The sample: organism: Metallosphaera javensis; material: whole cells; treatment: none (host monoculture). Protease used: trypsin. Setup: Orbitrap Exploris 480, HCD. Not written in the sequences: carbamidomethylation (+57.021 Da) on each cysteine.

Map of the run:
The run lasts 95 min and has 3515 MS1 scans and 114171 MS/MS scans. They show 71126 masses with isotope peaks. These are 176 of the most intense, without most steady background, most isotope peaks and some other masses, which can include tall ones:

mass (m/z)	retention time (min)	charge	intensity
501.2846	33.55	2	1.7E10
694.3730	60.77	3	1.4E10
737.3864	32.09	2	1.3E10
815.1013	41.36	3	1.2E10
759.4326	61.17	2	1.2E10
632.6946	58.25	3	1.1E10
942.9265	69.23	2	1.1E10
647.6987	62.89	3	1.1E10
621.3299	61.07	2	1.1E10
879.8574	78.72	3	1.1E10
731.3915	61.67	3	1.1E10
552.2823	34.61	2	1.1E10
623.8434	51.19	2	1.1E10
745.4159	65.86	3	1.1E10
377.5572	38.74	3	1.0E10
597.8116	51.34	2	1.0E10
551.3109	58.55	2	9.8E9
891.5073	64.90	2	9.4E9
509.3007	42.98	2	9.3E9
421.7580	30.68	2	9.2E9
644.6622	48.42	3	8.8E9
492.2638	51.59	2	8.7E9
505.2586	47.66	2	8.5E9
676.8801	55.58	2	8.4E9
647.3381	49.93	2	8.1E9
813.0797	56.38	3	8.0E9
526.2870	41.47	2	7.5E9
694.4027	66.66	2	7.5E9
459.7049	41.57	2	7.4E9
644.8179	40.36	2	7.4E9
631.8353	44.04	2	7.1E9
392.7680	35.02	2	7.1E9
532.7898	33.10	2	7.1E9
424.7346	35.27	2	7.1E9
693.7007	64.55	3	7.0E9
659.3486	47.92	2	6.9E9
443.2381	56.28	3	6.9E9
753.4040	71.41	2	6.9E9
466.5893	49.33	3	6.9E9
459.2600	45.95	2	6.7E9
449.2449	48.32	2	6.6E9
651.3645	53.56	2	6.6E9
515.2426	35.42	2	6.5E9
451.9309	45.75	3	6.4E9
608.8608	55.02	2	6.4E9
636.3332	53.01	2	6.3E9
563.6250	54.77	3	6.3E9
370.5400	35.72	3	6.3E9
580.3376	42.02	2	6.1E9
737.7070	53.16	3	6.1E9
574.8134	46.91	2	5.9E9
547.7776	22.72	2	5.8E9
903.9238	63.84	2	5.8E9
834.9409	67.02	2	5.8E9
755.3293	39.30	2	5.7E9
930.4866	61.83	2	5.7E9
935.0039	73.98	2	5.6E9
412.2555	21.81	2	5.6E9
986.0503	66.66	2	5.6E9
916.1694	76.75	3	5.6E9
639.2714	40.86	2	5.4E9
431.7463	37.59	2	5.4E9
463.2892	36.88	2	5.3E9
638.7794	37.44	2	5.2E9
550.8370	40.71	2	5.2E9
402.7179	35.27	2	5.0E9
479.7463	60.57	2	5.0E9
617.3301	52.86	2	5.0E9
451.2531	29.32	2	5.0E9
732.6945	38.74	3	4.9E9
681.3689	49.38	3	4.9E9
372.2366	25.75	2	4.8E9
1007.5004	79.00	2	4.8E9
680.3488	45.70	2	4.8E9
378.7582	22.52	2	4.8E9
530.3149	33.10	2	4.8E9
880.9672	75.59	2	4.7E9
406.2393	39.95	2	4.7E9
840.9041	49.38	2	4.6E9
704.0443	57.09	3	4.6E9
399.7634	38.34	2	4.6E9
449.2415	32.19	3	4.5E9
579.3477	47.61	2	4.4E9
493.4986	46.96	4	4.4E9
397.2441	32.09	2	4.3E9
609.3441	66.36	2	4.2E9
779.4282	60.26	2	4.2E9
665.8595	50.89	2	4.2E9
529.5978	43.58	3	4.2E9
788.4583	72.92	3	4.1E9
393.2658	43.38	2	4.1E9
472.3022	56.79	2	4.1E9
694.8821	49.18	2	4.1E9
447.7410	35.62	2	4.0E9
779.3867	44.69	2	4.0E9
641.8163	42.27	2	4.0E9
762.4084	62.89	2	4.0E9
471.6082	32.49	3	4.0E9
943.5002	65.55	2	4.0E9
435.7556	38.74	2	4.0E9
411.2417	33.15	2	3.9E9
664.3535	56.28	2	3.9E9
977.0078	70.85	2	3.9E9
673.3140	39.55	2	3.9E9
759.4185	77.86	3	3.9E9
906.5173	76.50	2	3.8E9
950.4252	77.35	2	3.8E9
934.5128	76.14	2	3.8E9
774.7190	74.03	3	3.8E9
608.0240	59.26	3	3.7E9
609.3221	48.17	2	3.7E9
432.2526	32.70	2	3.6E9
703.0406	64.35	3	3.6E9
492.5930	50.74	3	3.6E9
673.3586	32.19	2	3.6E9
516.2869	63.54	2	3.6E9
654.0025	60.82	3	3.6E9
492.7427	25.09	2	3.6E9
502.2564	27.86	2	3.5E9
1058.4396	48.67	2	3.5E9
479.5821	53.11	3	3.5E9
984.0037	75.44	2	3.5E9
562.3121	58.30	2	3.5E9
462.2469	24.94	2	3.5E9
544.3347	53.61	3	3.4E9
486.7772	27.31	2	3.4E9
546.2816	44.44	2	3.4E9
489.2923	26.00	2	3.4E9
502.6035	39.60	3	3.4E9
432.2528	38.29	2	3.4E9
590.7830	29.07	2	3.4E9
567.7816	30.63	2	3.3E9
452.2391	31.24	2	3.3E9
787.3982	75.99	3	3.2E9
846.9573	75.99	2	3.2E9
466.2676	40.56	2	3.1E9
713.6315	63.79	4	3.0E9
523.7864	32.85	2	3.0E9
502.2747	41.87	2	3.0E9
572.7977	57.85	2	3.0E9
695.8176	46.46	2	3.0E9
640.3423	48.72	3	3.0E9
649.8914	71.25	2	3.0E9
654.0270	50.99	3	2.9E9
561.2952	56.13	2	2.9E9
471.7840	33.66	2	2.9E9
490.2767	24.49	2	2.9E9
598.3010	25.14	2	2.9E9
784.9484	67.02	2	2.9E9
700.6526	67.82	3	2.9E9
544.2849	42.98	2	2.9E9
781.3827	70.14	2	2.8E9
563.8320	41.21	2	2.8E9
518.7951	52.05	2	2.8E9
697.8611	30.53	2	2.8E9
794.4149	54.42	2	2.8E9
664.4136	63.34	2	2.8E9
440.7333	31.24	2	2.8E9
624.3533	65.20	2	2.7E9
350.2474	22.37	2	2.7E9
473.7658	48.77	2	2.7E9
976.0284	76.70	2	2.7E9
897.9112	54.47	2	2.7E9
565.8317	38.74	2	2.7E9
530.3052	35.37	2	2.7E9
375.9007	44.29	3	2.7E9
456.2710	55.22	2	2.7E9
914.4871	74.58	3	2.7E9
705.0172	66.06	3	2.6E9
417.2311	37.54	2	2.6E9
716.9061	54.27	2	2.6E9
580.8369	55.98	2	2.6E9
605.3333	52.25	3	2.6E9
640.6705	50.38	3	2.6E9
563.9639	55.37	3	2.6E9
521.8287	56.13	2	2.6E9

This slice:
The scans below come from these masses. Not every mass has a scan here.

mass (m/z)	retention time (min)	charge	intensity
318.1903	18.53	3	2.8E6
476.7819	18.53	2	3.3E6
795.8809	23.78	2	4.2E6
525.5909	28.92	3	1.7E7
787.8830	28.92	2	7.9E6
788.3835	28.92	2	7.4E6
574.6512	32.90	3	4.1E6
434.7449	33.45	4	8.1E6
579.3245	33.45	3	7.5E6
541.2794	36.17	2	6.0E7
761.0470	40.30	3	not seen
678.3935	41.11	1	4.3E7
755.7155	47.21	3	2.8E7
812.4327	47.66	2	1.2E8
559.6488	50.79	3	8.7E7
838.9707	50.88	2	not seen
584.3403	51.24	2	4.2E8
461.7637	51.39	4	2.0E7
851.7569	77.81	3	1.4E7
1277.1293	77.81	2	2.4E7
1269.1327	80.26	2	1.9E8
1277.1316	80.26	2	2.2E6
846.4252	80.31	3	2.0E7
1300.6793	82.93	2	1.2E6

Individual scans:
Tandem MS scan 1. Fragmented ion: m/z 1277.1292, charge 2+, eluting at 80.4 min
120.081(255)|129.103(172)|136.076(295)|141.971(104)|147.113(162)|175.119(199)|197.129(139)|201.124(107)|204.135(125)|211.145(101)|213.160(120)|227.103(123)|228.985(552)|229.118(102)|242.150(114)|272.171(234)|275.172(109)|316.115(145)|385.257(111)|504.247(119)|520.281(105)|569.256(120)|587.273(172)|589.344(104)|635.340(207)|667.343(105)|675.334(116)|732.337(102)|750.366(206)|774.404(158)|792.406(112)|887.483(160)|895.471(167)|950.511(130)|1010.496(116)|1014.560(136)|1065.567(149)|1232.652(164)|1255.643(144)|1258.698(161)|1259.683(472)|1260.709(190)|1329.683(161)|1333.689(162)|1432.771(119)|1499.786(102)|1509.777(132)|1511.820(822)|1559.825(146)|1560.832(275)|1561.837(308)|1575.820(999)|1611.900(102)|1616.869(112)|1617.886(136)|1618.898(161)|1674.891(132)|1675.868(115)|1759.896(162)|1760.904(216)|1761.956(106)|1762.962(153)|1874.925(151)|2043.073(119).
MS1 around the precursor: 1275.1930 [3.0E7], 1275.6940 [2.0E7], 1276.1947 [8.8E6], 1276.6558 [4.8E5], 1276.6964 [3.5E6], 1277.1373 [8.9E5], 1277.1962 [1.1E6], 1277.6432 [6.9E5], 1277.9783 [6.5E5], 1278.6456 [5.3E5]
Top hit: SALDEAYEVPQQVIDM(ox)IYSLPR (probable)
Identified fragments: imm(Y) at 136.076; y1 at 175.119; y2 at 272.171; int DEA at 316.115; y3 at 385.257; b6-H2O at 569.256; b6 at 587.273; y11-NH3^2 at 667.343; y7 at 895.471; y8 at 1010.496; y11-NH3 at 1333.689; y13-CH4SO at 1511.820; y13 at 1575.820; y14 at 1674.891

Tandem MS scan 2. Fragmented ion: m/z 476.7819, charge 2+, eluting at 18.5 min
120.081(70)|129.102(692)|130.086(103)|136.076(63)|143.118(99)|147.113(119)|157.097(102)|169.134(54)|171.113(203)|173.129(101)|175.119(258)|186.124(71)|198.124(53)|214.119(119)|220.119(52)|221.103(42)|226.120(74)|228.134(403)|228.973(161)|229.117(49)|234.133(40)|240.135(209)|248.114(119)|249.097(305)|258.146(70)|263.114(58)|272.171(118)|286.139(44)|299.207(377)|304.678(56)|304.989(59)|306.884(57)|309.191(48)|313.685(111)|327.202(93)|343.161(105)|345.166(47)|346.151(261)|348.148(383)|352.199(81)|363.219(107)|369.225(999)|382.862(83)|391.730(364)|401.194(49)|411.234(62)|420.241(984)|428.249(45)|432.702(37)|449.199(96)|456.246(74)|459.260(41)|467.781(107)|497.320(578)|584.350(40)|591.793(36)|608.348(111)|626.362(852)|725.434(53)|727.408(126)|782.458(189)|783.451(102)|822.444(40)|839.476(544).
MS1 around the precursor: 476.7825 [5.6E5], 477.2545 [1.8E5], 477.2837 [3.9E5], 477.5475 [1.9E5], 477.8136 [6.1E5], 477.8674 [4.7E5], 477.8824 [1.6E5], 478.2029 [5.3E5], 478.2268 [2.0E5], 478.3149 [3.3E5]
Top hit: LGGVEKPPR (confident)
Identified fragments: int GV-CO at 129.102; a2 at 143.118; int GV at 157.097; b2 at 171.113; y1 at 175.119; int GGV at 214.119; b3 at 228.134; int VE at 229.117; int EK-H2O at 240.135; int EK at 258.146; y2 at 272.171; int GVE at 286.139; a4 at 299.207; y5-H2O^2 at 304.678; b4-H2O at 309.191; y5^2 at 313.685; b4 at 327.202; int GGVE at 343.161; y3-NH3 at 352.199; y6^2 at 363.219; y3 at 369.225; y7^2 at 391.730; y8-H2O^2 at 411.234; y8^2 at 420.241; a5 at 428.249; b5 at 456.246; prec-H2O^2 at 467.781; y4 at 497.320; y5-H2O at 608.348; y5 at 626.362; y6 at 725.434; y7 at 782.458; y8-NH3 at 822.444; y8 at 839.476

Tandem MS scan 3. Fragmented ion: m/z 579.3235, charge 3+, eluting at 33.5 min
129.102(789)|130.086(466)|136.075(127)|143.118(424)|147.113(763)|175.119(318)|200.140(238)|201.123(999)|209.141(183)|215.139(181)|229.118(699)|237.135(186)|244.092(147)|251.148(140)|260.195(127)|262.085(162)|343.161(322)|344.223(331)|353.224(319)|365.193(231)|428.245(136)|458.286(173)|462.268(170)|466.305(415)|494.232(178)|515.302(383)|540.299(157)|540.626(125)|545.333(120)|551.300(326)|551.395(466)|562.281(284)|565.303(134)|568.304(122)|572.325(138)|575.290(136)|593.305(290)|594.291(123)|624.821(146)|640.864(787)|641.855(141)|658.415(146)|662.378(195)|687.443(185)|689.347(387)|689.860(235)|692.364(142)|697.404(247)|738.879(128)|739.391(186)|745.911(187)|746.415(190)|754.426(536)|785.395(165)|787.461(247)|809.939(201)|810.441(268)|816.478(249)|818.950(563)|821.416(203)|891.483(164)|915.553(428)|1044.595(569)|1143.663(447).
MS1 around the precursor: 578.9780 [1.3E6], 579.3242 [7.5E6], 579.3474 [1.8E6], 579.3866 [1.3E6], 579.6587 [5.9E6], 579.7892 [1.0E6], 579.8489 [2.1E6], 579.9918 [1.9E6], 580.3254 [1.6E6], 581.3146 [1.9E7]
Top hit: VENLHVEVEGK(me)EVLK (likely) or VENLHVEVEGKE(me)VLK (unlikely)
Positional isomers that this scan does not fully resolve.
Identified fragments (first sequence): y1-H2O at 129.102; y1-NH3 at 130.086; y1 at 147.113; int GK(me) at 200.140; a2 at 201.123; int HV-CO at 209.141; b2 at 229.118; int HV at 237.135; int EN at 244.092; int LH at 251.148; y2 at 260.195; b3 at 343.161; y6^2 at 344.223; int NLH at 365.193; y8^2 at 458.286; int ENLH at 494.232; y10^2 at 572.325; b5-H2O at 575.290; b5 at 593.305; b11^2 at 624.821; y11^2 at 640.864; y6 at 687.443; b12^2 at 689.347; b6 at 692.364; y12^2 at 697.404; b13^2 at 738.879; y13-NH3^2 at 745.911; y13-NH3^2 iso1 at 746.415; y13^2 at 754.426; y14-H2O^2 at 809.939; y14-NH3^2 at 810.441; y7 at 816.478; y14^2 at 818.950; b7 at 821.416; y8 at 915.553; y9 at 1044.595; y10 at 1143.663

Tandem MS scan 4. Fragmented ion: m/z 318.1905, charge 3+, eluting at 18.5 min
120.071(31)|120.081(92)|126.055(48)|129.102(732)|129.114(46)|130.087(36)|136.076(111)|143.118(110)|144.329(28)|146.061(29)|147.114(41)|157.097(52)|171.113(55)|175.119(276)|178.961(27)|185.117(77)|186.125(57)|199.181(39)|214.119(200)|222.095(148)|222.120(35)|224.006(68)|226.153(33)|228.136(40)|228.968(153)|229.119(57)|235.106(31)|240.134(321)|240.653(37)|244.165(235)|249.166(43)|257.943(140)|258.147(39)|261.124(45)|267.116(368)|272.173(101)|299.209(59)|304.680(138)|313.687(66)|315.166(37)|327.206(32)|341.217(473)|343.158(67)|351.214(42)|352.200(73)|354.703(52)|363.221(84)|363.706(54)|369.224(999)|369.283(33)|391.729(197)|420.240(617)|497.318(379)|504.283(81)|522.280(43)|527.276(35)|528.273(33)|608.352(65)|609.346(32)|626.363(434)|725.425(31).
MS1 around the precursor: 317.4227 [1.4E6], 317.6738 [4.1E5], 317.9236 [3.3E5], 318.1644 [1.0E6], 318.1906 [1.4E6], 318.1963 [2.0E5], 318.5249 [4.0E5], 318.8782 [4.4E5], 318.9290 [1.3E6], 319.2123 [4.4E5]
The same neutral mass as scan 2, in a different charge state and at about the same time. The peaks in common include scan 2's y3, y4, y5, y5^2, y6, y6^2, y7^2 and y8^2.
Top hit: LGGVEKPPR (confident)
Identified fragments: int GV-CO at 129.102; imm(R) at 129.114; a2 at 143.118; int GV at 157.097; b2 at 171.113; y1 at 175.119; y3^2 at 185.117; int GGV at 214.119; int KP at 226.153; b3 at 228.136; int VE at 229.119; int EK-H2O at 240.134; y4-NH3^2 at 240.653; y4^2 at 249.166; int EK at 258.147; y2 at 272.173; a4 at 299.209; y5-H2O^2 at 304.680; y5^2 at 313.687; b4 at 327.206; y3-H2O at 351.214; y3-NH3 at 352.200; y6-NH3^2 at 354.703; y6^2 at 363.221; y3 at 369.224; y7^2 at 391.729; y8^2 at 420.240; y4 at 497.318; y5-H2O at 608.352; y5-NH3 at 609.346; y5 at 626.363; y6 at 725.425

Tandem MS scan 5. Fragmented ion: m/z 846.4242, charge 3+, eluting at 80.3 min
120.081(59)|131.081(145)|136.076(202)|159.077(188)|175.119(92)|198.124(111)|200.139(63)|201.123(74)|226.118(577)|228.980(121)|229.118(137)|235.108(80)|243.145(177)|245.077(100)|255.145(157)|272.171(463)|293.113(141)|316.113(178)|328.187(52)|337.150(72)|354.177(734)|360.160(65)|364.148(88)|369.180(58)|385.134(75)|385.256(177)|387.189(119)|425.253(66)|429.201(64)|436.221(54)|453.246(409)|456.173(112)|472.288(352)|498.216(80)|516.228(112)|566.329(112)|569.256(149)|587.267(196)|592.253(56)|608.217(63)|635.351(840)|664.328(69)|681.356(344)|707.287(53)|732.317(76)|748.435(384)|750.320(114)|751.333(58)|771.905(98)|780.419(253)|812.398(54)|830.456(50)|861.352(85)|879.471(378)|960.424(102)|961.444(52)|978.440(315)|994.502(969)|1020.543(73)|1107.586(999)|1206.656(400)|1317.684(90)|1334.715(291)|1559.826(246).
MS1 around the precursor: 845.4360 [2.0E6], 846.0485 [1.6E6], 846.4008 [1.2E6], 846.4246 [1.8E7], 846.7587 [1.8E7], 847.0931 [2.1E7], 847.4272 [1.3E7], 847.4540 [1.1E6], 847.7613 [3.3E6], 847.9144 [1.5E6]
Compared with scan 1, the neutral mass is about 15.99 Da lighter. Recurring here: scan 1's b6, y1, y2 and y3. Shifted by that mass: that scan's y7 to 879.471, y8 to 994.502, y13 to 1559.826.
Top hit: SALDEAYEVPQQVIDMIYSLPR (confident)
Identified fragments: a2 at 131.081; imm(Y) at 136.076; b2 at 159.077; y1 at 175.119; int PQ-CO at 198.124; int SL at 201.123; int PQ at 226.118; int LD at 229.118; int AY at 235.108; int DE at 245.077; y2-NH3 at 255.145; y2 at 272.171; int YE at 293.113; int DEA at 316.113; int VID at 328.187; int PQQ at 354.177; int IDM at 360.160; int EAY at 364.148; b4-H2O at 369.180; y3 at 385.256; b4 at 387.189; int ALDE at 429.201; int VPQQ at 453.246; y4 at 472.288; b5-H2O at 498.216; b5 at 516.228; int PQQVI at 566.329; b6-H2O at 569.256; b6 at 587.267; y5 at 635.351; int PQQVID at 681.356; b7-H2O at 732.317; y6 at 748.435; y13-NH3^2 at 771.905; y13^2 at 780.419; y7 at 879.471; b9-H2O at 960.424; b9 at 978.440; y8 at 994.502; y9 at 1107.586; y10 at 1206.656; y11-NH3 at 1317.684; y11 at 1334.715; y13 at 1559.826

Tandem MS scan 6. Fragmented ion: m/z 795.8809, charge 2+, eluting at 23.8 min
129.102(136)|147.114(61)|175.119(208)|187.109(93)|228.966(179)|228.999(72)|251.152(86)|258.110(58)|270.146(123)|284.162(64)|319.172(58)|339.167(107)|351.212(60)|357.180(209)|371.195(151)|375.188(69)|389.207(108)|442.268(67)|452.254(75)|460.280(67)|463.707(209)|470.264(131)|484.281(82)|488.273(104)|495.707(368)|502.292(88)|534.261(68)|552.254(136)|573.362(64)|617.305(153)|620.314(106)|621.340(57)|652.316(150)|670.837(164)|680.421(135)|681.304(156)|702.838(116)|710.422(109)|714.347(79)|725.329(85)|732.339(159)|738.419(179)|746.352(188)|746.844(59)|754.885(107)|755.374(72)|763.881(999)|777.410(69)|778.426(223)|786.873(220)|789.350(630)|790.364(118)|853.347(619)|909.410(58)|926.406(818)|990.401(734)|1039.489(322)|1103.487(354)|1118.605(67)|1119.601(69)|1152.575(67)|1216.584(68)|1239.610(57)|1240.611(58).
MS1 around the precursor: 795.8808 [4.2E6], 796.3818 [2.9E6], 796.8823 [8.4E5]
Top hit: VSTSLLHGDM(ox)SQGSR (confident)
Identified fragments: y1 at 175.119; b2 at 187.109; int LH at 251.152; b3-H2O at 270.146; y3 at 319.172; b4-H2O at 357.180; b4 at 375.188; int STSL at 389.207; a5 at 460.280; y9-CH4SO^2 at 463.707; b5-H2O at 470.264; b5 at 488.273; y9^2 at 495.707; y5 at 534.261; y10^2 at 552.254; y6-CH4SO at 617.305; y12-CH4SO^2 at 620.314; y12^2 at 652.316; y13-CH4SO^2 at 670.837; y6 at 681.304; y13^2 at 702.838; a7 at 710.422; y14-CH4SO^2 at 714.347; b7 at 738.419; y14^2 at 746.352; prec-CH4SO^2 at 763.881; b8-H2O at 777.410; prec-H2O^2 at 786.873; y8-CH4SO at 789.350; y8 at 853.347; y9-CH4SO at 926.406; y9 at 990.401; b10-H2O at 1039.489; y10 at 1103.487; y11-CH4SO at 1152.575; y11 at 1216.584; y12-CH4SO at 1239.610; y12-CH4SO iso1 at 1240.611

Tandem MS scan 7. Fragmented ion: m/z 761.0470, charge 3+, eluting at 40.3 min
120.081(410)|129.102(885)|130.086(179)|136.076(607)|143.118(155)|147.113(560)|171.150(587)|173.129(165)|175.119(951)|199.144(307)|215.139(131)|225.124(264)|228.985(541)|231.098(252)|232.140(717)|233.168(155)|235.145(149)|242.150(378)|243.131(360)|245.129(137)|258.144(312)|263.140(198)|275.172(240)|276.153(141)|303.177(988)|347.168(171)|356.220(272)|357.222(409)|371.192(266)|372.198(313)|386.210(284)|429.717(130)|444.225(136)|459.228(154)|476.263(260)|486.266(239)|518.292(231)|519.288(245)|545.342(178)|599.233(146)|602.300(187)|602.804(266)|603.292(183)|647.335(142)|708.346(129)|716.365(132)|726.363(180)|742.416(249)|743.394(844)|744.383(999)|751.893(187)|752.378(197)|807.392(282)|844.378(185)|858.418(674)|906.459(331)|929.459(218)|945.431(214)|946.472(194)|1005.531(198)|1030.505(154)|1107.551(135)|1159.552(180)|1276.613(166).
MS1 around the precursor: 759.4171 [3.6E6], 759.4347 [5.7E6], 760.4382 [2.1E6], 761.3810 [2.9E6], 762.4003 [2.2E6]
Top hit: VVYSDKDVVVM(ox)TAPNEEELK (confident)
Identified fragments: y1-H2O at 129.102; y1-NH3 at 130.086; imm(Y) at 136.076; y1 at 147.113; a2 at 171.150; b2 at 199.144; y7^2 at 429.717; y4 at 518.292; int PNEEE at 599.233; y5 at 647.335; b14-H2O^2 at 751.893; b14-NH3^2 at 752.378; b7 at 807.392; y7 at 858.418; b8 at 906.459; y8 at 929.459; b9 at 1005.531; y9 at 1030.505; y10-H2O at 1159.552; y11 at 1276.613

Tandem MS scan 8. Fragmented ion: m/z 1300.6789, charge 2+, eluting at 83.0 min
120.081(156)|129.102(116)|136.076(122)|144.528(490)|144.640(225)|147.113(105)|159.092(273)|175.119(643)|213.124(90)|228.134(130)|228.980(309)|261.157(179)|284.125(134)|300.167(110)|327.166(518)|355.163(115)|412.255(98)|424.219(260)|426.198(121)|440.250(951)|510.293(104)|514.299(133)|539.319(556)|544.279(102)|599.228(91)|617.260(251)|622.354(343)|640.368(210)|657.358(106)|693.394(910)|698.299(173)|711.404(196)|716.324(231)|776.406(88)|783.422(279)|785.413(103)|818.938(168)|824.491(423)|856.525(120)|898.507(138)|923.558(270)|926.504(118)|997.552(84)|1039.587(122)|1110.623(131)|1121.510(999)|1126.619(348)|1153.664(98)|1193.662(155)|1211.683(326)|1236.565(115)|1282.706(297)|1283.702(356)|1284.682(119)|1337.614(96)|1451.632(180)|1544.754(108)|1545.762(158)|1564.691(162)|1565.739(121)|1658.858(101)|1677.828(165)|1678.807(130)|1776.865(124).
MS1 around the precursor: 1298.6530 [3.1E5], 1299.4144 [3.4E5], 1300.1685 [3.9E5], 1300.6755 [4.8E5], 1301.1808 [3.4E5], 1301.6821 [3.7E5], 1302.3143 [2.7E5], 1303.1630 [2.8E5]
Top hit: (ac)-GLNLVTAIVLINTDPGGEEEVYNK (confident)
Identified fragments: y1-H2O at 129.102; imm(Y) at 136.076; y1 at 147.113; b2 at 213.124; int LN at 228.134; y2 at 261.157; b3 at 327.166; a4 at 412.255; y3 at 424.219; b4 at 440.250; b5 at 539.319; int PGGEEE at 599.228; b6-H2O at 622.354; b6 at 640.368; b7-H2O at 693.394; b7 at 711.404; b8 at 824.491; b9 at 923.558; y10 at 1121.510; y13 at 1451.632; y16 at 1776.865

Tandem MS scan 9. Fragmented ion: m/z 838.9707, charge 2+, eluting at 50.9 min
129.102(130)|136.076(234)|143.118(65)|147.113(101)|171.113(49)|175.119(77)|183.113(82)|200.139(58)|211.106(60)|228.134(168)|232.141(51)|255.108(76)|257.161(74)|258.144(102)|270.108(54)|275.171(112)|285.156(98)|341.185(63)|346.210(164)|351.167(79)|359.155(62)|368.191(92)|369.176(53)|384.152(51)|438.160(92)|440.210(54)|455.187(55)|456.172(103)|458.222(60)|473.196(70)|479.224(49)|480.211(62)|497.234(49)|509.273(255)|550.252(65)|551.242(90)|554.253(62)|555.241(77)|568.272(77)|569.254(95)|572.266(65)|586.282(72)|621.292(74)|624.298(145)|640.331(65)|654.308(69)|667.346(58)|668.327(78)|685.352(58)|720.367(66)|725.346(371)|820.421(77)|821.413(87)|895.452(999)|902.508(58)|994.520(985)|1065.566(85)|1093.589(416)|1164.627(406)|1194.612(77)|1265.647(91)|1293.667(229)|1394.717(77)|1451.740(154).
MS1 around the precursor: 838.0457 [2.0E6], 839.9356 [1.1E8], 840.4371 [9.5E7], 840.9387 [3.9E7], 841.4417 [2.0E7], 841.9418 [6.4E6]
Top hit: no reliable match

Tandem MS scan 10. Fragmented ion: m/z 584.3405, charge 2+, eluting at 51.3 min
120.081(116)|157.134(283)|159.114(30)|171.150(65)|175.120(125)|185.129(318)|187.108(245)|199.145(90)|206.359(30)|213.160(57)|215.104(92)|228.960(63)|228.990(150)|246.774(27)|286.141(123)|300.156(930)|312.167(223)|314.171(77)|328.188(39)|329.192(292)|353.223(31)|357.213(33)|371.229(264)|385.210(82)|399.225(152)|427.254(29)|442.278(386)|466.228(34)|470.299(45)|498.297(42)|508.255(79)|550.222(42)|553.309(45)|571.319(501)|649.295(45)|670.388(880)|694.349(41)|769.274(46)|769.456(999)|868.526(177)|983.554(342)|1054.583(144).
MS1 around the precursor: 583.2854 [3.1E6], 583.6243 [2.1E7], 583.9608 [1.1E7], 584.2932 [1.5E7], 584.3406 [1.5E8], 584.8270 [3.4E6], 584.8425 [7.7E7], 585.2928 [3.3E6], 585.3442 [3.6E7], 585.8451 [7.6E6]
Top hit: IADVVVEIPGR (confident)
Identified fragments: a2 at 157.134; int VV-CO at 171.150; y1 at 175.120; b2 at 185.129; int DV-CO at 187.108; int VV at 199.145; int DV at 215.104; int ADV at 286.141; b3 at 300.156; y3-NH3 at 312.167; int DVV at 314.171; int VVE at 328.188; y3 at 329.192; a4 at 371.229; int ADVV at 385.210; b4 at 399.225; int VVVE at 427.254; y4 at 442.278; a5 at 470.299; b5 at 498.297; y5-H2O at 553.309; y5 at 571.319; y6 at 670.388; y7 at 769.456; y8 at 868.526; y9 at 983.554; y10 at 1054.583

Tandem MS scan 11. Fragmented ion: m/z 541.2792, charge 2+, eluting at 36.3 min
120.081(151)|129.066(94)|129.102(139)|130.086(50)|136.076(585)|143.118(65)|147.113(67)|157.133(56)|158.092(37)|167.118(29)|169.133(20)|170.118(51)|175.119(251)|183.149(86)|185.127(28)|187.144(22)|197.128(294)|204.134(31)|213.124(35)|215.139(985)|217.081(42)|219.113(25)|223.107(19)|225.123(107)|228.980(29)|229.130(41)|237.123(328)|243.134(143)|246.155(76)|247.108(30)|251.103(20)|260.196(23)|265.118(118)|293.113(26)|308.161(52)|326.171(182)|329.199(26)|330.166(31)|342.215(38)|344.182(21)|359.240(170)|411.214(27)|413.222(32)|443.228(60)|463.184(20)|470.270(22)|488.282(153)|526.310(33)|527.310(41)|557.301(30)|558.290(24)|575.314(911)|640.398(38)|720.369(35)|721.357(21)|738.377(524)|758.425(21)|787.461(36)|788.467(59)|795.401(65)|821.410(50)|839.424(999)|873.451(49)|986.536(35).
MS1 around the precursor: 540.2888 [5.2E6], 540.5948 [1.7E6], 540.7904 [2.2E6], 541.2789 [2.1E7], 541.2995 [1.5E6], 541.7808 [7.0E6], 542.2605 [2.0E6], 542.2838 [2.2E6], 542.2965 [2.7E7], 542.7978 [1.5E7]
Top hit: EITYSELAR (confident)
Identified fragments: imm(Y) at 136.076; int LA-CO at 157.133; y1-NH3 at 158.092; y1 at 175.119; int LA at 185.127; a2 at 215.139; int SE at 217.081; int YS-CO at 223.107; b2-H2O at 225.123; y2-NH3 at 229.130; int TY-CO at 237.123; b2 at 243.134; y2 at 246.155; int TY-H2O at 247.108; int YS at 251.103; int TY at 265.118; b3-H2O at 326.171; int SEL at 330.166; y3-NH3 at 342.215; b3 at 344.182; y3 at 359.240; y7-H2O^2 at 411.214; y4-H2O at 470.270; y4 at 488.282; y5-H2O at 557.301; y5-NH3 at 558.290; y5 at 575.314; y6-H2O at 720.369; y6-NH3 at 721.357; y6 at 738.377; y7-H2O at 821.410; y7 at 839.424

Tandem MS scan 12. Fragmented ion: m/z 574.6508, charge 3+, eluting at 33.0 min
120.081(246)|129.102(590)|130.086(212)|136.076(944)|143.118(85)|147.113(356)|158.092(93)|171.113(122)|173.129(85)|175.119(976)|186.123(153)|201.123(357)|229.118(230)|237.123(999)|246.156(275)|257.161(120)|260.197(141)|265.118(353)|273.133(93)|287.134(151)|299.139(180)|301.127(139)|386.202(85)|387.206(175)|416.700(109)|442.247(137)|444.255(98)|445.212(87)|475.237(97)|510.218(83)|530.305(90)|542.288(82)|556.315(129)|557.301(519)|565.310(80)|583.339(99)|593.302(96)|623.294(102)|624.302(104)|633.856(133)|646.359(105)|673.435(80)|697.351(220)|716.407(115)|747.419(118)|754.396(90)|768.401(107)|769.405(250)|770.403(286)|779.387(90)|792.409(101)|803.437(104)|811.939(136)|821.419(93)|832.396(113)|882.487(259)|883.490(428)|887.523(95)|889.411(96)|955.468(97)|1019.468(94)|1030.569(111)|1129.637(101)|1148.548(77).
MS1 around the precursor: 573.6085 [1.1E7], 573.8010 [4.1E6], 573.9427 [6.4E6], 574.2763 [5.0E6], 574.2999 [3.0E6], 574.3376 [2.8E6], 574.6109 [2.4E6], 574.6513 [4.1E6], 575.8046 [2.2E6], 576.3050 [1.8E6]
Top hit: VENLHVEVEGKEVLK (confident)
Identified fragments: y1-H2O at 129.102; y1-NH3 at 130.086; y1 at 147.113; a2 at 201.123; b2 at 229.118; y2 at 260.197; y10-H2O^2 at 556.315; a5 at 565.310; b5 at 593.302; y11^2 at 633.856; y13^2 at 747.419; y14-NH3^2 at 803.437; y14^2 at 811.939; b7 at 821.419; y9 at 1030.569; y10 at 1129.637

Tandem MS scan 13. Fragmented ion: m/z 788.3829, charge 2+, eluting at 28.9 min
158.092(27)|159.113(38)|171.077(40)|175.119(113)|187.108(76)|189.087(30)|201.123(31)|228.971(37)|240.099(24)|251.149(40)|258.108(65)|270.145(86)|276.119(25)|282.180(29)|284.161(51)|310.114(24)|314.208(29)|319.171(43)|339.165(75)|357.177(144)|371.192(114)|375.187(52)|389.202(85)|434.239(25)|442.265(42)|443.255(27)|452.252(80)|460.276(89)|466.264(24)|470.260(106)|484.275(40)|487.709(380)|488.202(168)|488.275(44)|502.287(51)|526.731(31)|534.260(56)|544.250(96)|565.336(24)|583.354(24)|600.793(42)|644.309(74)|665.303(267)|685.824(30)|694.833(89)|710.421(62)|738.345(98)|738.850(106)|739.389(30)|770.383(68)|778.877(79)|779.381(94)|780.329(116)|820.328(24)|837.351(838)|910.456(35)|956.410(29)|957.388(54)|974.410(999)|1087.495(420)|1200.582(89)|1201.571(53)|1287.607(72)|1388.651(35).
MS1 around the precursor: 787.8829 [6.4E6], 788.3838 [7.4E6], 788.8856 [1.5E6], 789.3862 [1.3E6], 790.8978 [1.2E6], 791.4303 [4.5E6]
Top hit: VSTSLLHGDMSQGSR isolated at M+1 (confident)
Identified fragments: y1-NH3 at 158.092; a2 at 159.113; int ST-H2O at 171.077; y1 at 175.119; b2 at 187.108; int ST at 189.087; int SL at 201.123; int LH at 251.149; int STS-H2O at 258.108; b3-H2O at 270.145; int STS at 276.119; int HGD at 310.114; int SLL at 314.208; y3 at 319.171; b4-H2O at 357.177; b4 at 375.187; int STSL at 389.202; a5 at 460.276; b5-H2O at 470.260; y9^2 at 487.709; b5 at 488.275; y5 at 534.260; y10^2 at 544.250; y11^2 at 600.793; y12^2 at 644.309; y6 at 665.303; y13-H2O^2 at 685.824; y13^2 at 694.833; y14^2 at 738.345; y14^2 iso1 at 738.850; prec-H2O^2 at 778.877; prec-H2O^2 iso1 at 779.381; y7 at 780.329; y8-NH3 at 820.328; y8 at 837.351; b9 at 910.456; y9-NH3 at 957.388; y9 at 974.410; y10 at 1087.495; y11 at 1200.582; y12 at 1287.607; y13 at 1388.651

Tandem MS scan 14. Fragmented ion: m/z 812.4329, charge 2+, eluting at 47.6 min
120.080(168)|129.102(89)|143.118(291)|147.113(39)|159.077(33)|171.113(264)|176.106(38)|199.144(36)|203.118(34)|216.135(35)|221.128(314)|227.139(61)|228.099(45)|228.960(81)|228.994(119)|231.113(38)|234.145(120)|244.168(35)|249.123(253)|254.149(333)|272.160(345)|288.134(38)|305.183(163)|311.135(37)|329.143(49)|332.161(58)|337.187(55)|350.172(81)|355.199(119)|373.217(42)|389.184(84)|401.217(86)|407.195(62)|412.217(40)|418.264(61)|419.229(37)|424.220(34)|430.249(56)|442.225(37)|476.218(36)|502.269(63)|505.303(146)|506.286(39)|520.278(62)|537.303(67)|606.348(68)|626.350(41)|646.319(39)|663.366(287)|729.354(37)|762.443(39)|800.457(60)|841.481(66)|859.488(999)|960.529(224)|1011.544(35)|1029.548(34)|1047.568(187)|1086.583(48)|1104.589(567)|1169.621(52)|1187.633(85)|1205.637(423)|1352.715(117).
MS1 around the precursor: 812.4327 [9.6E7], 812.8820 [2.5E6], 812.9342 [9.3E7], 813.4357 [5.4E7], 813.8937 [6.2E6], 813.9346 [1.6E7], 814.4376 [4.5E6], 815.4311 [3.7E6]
Top hit: GITFTGSTPVGTSIASK (confident)
Identified fragments: imm(F) at 120.080; y1-H2O at 129.102; a2 at 143.118; y1 at 147.113; int TG at 159.077; b2 at 171.113; y2-H2O at 216.135; int TF-CO at 221.128; int TF-H2O at 231.113; y2 at 234.145; a3 at 244.168; int TF at 249.123; b3-H2O at 254.149; b3 at 272.160; y3 at 305.183; int TFT-H2O at 332.161; int TFT at 350.172; int TPVG at 355.199; b4-H2O at 401.217; int TFTG at 407.195; y4 at 418.264; b4 at 419.229; y9^2 at 430.249; b5-H2O at 502.269; y5 at 505.303; b5 at 520.278; y6 at 606.348; b7-H2O at 646.319; y7 at 663.366; y8 at 762.443; y9-H2O at 841.481; y9 at 859.488; y10 at 960.529; y11-H2O at 1029.548; y11 at 1047.568; y12-H2O at 1086.583; y12 at 1104.589; y13-H2O at 1187.633; y13 at 1205.637; y14 at 1352.715

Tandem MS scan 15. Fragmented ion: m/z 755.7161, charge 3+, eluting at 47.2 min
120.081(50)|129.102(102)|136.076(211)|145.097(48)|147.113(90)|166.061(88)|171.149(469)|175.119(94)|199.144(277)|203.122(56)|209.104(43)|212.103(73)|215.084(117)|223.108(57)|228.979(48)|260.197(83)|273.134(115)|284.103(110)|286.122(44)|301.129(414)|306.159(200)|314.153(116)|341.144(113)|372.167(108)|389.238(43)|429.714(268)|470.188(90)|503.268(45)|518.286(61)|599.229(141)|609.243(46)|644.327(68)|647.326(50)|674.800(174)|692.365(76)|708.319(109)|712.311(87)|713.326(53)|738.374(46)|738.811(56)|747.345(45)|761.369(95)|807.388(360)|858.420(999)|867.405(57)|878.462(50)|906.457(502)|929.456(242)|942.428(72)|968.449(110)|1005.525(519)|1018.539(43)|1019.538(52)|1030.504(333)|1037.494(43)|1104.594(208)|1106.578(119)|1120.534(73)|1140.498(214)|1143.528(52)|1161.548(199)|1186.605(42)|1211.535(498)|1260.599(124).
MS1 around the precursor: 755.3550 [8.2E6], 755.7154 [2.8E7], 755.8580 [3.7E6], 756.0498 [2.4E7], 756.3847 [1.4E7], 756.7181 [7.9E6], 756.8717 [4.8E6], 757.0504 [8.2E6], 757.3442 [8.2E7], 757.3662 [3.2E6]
Against scan 7, this peptide measures about 15.99 Da lighter. Recurring here: that scan's b9, y1, y4, y5, y7, y7^2, y8 and y9.
Top hit: VVYSDKDVVVMTAPNEEELK (confident)
Identified fragments: y1-H2O at 129.102; imm(Y) at 136.076; y1 at 147.113; a2 at 171.149; b2 at 199.144; int PN at 212.103; y2 at 260.197; int PNE at 341.144; y3 at 389.238; y7^2 at 429.714; int PNEE at 470.188; b9^2 at 503.268; y4 at 518.286; int PNEEE at 599.229; y5 at 647.326; b6 at 692.365; int PNEEEL at 712.311; y6 at 761.369; b7 at 807.388; y7 at 858.420; a8 at 878.462; b8 at 906.457; y8 at 929.456; b9 at 1005.525; y9 at 1030.504; b10 at 1104.594; y10-H2O at 1143.528; y10 at 1161.548

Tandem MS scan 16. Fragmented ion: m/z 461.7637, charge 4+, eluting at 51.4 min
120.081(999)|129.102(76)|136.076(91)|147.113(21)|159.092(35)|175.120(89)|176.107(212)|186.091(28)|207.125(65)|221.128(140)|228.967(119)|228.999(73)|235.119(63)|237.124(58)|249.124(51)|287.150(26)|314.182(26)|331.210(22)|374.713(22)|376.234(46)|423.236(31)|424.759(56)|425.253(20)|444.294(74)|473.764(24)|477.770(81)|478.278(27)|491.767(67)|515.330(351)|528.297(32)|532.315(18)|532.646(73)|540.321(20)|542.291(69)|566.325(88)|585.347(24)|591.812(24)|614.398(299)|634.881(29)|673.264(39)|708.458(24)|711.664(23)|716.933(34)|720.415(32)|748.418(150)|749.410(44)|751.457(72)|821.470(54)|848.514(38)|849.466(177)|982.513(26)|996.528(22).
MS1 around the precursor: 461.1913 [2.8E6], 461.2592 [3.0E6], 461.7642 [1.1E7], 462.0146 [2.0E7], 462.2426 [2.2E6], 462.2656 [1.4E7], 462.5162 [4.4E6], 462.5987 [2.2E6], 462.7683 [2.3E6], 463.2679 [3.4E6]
Top hit: FTYFRPALPHVAIGVR (confident)
Identified fragments: imm(F) at 120.081; imm(Y) at 136.076; y1 at 175.120; int PH-CO at 207.125; a2 at 221.128; int PH at 235.119; b2 at 249.124; y3-NH3 at 314.182; y3 at 331.210; y7^2 at 376.234; y8^2 at 424.759; y4 at 444.294; y5 at 515.330; y14^3 at 532.646; y15^3 at 566.325; y6 at 614.398; y12-NH3^2 at 634.881; y13^2 at 716.933; b13-H2O^2 at 748.418; y7 at 751.457; y8 at 848.514; b8 at 996.528

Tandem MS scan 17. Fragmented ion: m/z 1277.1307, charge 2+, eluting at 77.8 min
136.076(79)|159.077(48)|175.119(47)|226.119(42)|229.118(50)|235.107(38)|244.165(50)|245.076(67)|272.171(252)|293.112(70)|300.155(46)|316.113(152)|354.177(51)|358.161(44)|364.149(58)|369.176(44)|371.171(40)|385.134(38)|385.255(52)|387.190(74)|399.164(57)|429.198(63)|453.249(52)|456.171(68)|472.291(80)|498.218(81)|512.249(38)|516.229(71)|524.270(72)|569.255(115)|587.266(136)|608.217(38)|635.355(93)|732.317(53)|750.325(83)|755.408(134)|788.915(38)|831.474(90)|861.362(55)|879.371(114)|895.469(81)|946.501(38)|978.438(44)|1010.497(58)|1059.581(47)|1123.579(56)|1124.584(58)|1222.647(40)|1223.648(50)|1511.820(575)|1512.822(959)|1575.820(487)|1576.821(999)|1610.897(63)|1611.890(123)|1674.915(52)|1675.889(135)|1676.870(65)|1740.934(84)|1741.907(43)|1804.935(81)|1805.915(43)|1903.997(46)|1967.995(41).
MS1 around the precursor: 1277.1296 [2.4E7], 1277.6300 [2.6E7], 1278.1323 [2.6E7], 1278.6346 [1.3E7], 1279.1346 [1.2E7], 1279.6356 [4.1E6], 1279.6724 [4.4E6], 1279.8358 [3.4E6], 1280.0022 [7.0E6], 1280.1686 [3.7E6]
The same precursor as scan 1, but 3 min earlier. The peaks in common include that scan's b6, y1, y2, y3, y7, y8 and y13.
Top hit: SALDEAYEVPQQVIDM(ox)IYSLPR (confident)
Identified fragments: imm(Y) at 136.076; b2 at 159.077; y1 at 175.119; a3 at 244.165; y2 at 272.171; int ALD at 300.155; int DEA at 316.113; int PQQ at 354.177; int LDE at 358.161; int EAY at 364.149; b4-H2O at 369.176; y3 at 385.255; b4 at 387.190; int ALDE at 429.198; y4 at 472.291; b5-H2O at 498.218; b5 at 516.229; b6-H2O at 569.255; b6 at 587.266; y5 at 635.355; b7-H2O at 732.317; b7 at 750.325; y7-CH4SO at 831.474; b8-H2O at 861.362; b8 at 879.371; y7 at 895.469; y8-CH4SO at 946.501; b9 at 978.438; y8 at 1010.497; y9-CH4SO at 1059.581; y9 at 1123.579; y9 iso1 at 1124.584; y10 at 1222.647; y10 iso1 at 1223.648; y13-CH4SO at 1511.820; y13-CH4SO iso1 at 1512.822; y13 at 1575.820; y14-CH4SO at 1610.897

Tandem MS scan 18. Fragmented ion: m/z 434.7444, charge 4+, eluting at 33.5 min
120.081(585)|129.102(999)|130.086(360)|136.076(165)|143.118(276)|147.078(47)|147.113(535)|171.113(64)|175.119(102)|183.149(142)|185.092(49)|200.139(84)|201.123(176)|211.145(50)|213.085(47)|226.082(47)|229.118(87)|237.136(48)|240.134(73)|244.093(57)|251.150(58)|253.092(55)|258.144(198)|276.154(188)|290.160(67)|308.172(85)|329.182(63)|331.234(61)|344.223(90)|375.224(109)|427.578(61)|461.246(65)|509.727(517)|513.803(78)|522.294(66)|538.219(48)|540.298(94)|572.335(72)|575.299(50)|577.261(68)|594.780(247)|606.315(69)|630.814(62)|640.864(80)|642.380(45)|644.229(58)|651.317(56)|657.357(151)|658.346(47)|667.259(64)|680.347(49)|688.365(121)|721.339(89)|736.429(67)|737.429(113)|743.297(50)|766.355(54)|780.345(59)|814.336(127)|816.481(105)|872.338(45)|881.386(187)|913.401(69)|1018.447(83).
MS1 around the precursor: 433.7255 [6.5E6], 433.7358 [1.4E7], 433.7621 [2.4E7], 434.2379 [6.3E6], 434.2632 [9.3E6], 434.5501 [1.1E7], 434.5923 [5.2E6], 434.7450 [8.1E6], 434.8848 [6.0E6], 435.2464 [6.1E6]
Top hit: VENLHVEVEGK(me)EVLK (unlikely) or VENLHVEVEGKE(me)VLK (unlikely)
Positional isomers that this scan does not fully resolve.
Identified fragments (first sequence): y1-H2O at 129.102; y1-NH3 at 130.086; y1 at 147.113; a2 at 201.123; b2 at 229.118; int EGK(me) at 329.182; y6^2 at 344.223; y11^3 at 427.578; y10^2 at 572.335; b5-H2O at 575.299; y11^2 at 640.864; b12-H2O^2 at 680.347; y7 at 816.481

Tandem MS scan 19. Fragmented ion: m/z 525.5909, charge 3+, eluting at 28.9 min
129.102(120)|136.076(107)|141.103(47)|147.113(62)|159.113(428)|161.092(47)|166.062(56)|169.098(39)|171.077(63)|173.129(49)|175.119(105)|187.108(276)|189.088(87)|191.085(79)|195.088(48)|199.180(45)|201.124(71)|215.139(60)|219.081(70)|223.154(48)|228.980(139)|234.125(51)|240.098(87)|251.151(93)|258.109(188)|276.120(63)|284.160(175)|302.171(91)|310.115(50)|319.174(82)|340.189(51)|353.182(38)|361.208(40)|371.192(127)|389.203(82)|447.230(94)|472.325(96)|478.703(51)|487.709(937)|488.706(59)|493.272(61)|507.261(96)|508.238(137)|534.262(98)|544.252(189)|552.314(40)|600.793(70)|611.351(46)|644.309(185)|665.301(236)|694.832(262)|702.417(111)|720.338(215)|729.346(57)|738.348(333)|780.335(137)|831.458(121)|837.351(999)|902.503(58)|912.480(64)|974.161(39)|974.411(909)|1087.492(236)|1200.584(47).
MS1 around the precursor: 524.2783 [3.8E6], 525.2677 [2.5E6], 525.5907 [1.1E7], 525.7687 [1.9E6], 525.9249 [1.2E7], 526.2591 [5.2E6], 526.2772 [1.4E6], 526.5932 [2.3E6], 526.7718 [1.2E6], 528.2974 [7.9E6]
Against scan 6, the neutral mass is about 16.00 Da lighter. The peaks in common include scan 6's b2, y1, y3 and y5. Moved by the same mass, divided by the ion's charge: scan 6's y6 to 665.301, y8 to 837.351, y9 to 974.411, y9^2 to 487.709, y10 to 1087.492.
Top hit: VSTSLLHGDMSQGSR (confident)
Identified fragments: a2 at 159.113; int ST-CO at 161.092; b2-H2O at 169.098; int ST-H2O at 171.077; int SL-CO at 173.129; y1 at 175.119; b2 at 187.108; int ST at 189.088; int MS-CO at 191.085; int HG at 195.088; int SL at 201.124; int MS at 219.081; int LH-CO at 223.154; int LH at 251.151; int STS-H2O at 258.109; int STS at 276.120; int TSL-H2O at 284.160; int TSL at 302.171; int HGD at 310.115; y3 at 319.174; int STSL at 389.203; y4 at 447.230; y9-H2O^2 at 478.703; y9^2 at 487.709; y5 at 534.262; y10^2 at 544.252; y11^2 at 600.793; y12^2 at 644.309; y6 at 665.301; y13^2 at 694.832; y14-H2O^2 at 729.346; y14^2 at 738.348; y7 at 780.335; y8 at 837.351; y9 at 974.411; y10 at 1087.492; y11 at 1200.584

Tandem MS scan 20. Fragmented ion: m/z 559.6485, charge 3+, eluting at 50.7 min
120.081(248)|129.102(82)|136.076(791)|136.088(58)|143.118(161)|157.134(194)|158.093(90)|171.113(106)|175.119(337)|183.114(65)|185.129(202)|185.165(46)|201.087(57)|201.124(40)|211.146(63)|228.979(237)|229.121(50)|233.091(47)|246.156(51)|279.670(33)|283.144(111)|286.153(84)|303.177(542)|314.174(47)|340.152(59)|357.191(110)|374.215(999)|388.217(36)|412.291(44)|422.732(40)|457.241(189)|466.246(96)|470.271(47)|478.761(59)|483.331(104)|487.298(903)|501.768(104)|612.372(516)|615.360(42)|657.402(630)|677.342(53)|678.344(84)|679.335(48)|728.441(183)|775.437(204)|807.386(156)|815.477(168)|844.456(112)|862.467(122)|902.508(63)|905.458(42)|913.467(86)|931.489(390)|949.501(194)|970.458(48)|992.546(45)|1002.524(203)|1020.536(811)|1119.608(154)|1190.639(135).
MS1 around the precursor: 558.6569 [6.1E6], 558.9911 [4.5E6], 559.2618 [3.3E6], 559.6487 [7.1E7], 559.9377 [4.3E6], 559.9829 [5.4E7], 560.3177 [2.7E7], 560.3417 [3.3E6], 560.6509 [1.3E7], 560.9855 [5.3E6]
Top hit: KGILAEYSSAVALAGGR(me) (unlikely)
Identified fragments: imm(Y) at 136.076; int GI-CO at 143.118; int LA-CO at 157.134; int GI at 171.113; int LA at 185.129; int AE at 201.087; y2 at 246.156; y6^2 at 279.670; y3-NH3 at 286.153; y3 at 303.177; int LAE at 314.174; y4-NH3 at 357.191; y4 at 374.215; b7^2 at 388.217; b4 at 412.291; b8-H2O^2 at 422.732; b9-H2O^2 at 466.246; y5-NH3 at 470.271; b5 at 483.331; y5 at 487.298; b10-H2O^2 at 501.768; b6 at 612.372; y7 at 657.402; y8 at 728.441; b7 at 775.437; y9 at 815.477; b8-H2O at 844.456; b8 at 862.467; y10 at 902.508; b9-H2O at 931.489; b9 at 949.501; a10 at 992.546; b10-H2O at 1002.524; b10 at 1020.536; b11 at 1119.608; b12 at 1190.639

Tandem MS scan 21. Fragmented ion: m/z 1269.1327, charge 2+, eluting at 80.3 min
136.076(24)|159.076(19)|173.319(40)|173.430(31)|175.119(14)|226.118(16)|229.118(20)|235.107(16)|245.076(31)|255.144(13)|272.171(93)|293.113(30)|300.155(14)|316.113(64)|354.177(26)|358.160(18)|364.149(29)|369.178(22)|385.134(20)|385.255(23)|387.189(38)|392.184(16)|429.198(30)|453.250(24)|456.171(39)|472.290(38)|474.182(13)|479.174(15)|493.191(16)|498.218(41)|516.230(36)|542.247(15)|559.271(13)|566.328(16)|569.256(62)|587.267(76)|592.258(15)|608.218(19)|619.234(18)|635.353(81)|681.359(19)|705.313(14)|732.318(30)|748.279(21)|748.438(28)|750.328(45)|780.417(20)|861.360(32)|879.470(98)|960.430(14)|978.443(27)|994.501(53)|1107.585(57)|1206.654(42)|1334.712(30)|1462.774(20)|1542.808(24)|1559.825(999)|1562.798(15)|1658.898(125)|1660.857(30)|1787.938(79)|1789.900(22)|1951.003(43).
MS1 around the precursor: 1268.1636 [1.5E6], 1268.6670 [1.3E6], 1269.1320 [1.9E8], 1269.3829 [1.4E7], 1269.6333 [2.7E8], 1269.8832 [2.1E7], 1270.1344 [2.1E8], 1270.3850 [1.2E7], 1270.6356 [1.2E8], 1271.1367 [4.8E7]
The same neutral mass as scan 5, in a different charge state and at about the same time. Recurring here: scan 5's y6, y7, y8, y9, y10, y11, y13 and y13^2.
Top hit: SALDEAYEVPQQVIDMIYSLPR (confident)
Identified fragments: imm(Y) at 136.076; b2 at 159.076; y1 at 175.119; int PQ at 226.118; int LD at 229.118; int AY at 235.107; int DE at 245.076; y2-NH3 at 255.144; y2 at 272.171; int YE at 293.113; int ALD at 300.155; int DEA at 316.113; int PQQ at 354.177; int LDE at 358.160; int EAY at 364.149; b4-H2O at 369.178; y3 at 385.255; b4 at 387.189; int YEV at 392.184; int ALDE at 429.198; y4 at 472.290; int DEAY at 479.174; int EAYE at 493.191; b5-H2O at 498.218; b5 at 516.230; a6 at 559.271; int PQQVI at 566.328; b6-H2O at 569.256; b6 at 587.267; y5 at 635.353; int PQQVID at 681.359; b7-H2O at 732.318; y6 at 748.438; b7 at 750.328; y13^2 at 780.417; b8-H2O at 861.360; y7 at 879.470; b9-H2O at 960.430; b9 at 978.443; y8 at 994.501; y9 at 1107.585; y10 at 1206.654; y11 at 1334.712; y12 at 1462.774; y13-NH3 at 1542.808; y13 at 1559.825; y14 at 1658.898; y15 at 1787.938; y16 at 1951.003

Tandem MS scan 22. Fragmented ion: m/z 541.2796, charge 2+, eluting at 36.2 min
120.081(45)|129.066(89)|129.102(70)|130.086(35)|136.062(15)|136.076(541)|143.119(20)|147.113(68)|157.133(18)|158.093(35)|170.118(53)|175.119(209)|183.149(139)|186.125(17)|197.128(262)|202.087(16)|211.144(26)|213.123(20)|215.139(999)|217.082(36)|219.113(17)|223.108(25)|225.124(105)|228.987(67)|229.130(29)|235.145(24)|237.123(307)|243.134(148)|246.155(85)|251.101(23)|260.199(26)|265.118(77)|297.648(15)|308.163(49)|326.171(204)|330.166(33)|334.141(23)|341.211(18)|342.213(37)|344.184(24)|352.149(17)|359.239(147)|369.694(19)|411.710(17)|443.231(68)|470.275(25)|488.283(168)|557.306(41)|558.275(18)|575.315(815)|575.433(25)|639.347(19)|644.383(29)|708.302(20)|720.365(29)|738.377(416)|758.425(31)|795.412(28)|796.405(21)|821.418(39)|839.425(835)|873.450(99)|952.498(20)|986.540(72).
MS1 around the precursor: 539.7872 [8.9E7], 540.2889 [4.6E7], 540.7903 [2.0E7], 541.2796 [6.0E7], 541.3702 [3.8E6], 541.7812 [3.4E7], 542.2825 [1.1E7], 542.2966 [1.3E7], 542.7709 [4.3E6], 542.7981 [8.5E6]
Same precursor as scan 11 and at about the same time. Recurring here: scan 11's b3, y1, y2, y3, y4, y5, y6 and y7.
Top hit: EITYSELAR (confident)
Identified fragments: imm(Y) at 136.076; y1-NH3 at 158.093; y1 at 175.119; a2 at 215.139; int SE at 217.082; int YS-CO at 223.108; b2-H2O at 225.124; y2-NH3 at 229.130; int TY-CO at 237.123; b2 at 243.134; y2 at 246.155; int YS at 251.101; int TY at 265.118; b3-H2O at 326.171; int SEL at 330.166; int TYS-H2O at 334.141; y3-NH3 at 342.213; b3 at 344.184; int TYS at 352.149; y3 at 359.239; y6^2 at 369.694; y4-H2O at 470.275; y4 at 488.283; y5-H2O at 557.306; y5 at 575.315; y6-H2O at 720.365; y6 at 738.377; y7-H2O at 821.418; y7 at 839.425

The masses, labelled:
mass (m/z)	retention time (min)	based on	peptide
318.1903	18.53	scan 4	LGGVEKPPR
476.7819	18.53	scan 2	LGGVEKPPR
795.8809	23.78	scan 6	VSTSLLHGDM(ox)SQGSR
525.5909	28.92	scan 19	VSTSLLHGDMSQGSR
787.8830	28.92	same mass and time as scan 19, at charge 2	VSTSLLHGDMSQGSR
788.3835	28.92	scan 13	VSTSLLHGDMSQGSR isolated at M+1
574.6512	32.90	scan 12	VENLHVEVEGKEVLK
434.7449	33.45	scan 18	VENLHVEVEGK(me)EVLK (only a guess)
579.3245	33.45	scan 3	VENLHVEVEGK(me)EVLK (site uncertain)
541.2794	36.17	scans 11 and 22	EITYSELAR
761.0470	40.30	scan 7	VVYSDKDVVVM(ox)TAPNEEELK
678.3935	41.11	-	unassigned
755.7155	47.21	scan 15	VVYSDKDVVVMTAPNEEELK
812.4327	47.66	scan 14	GITFTGSTPVGTSIASK
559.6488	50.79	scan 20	KGILAEYSSAVALAGGR(me) (only a guess)
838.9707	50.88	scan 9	unassigned
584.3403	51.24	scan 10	IADVVVEIPGR
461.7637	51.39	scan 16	FTYFRPALPHVAIGVR
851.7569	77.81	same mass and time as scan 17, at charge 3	SALDEAYEVPQQVIDM(ox)IYSLPR
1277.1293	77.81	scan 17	SALDEAYEVPQQVIDM(ox)IYSLPR
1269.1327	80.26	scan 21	SALDEAYEVPQQVIDMIYSLPR
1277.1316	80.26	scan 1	SALDEAYEVPQQVIDM(ox)IYSLPR
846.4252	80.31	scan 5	SALDEAYEVPQQVIDMIYSLPR
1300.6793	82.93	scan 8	(ac)-GLNLVTAIVLINTDPGGEEEVYNK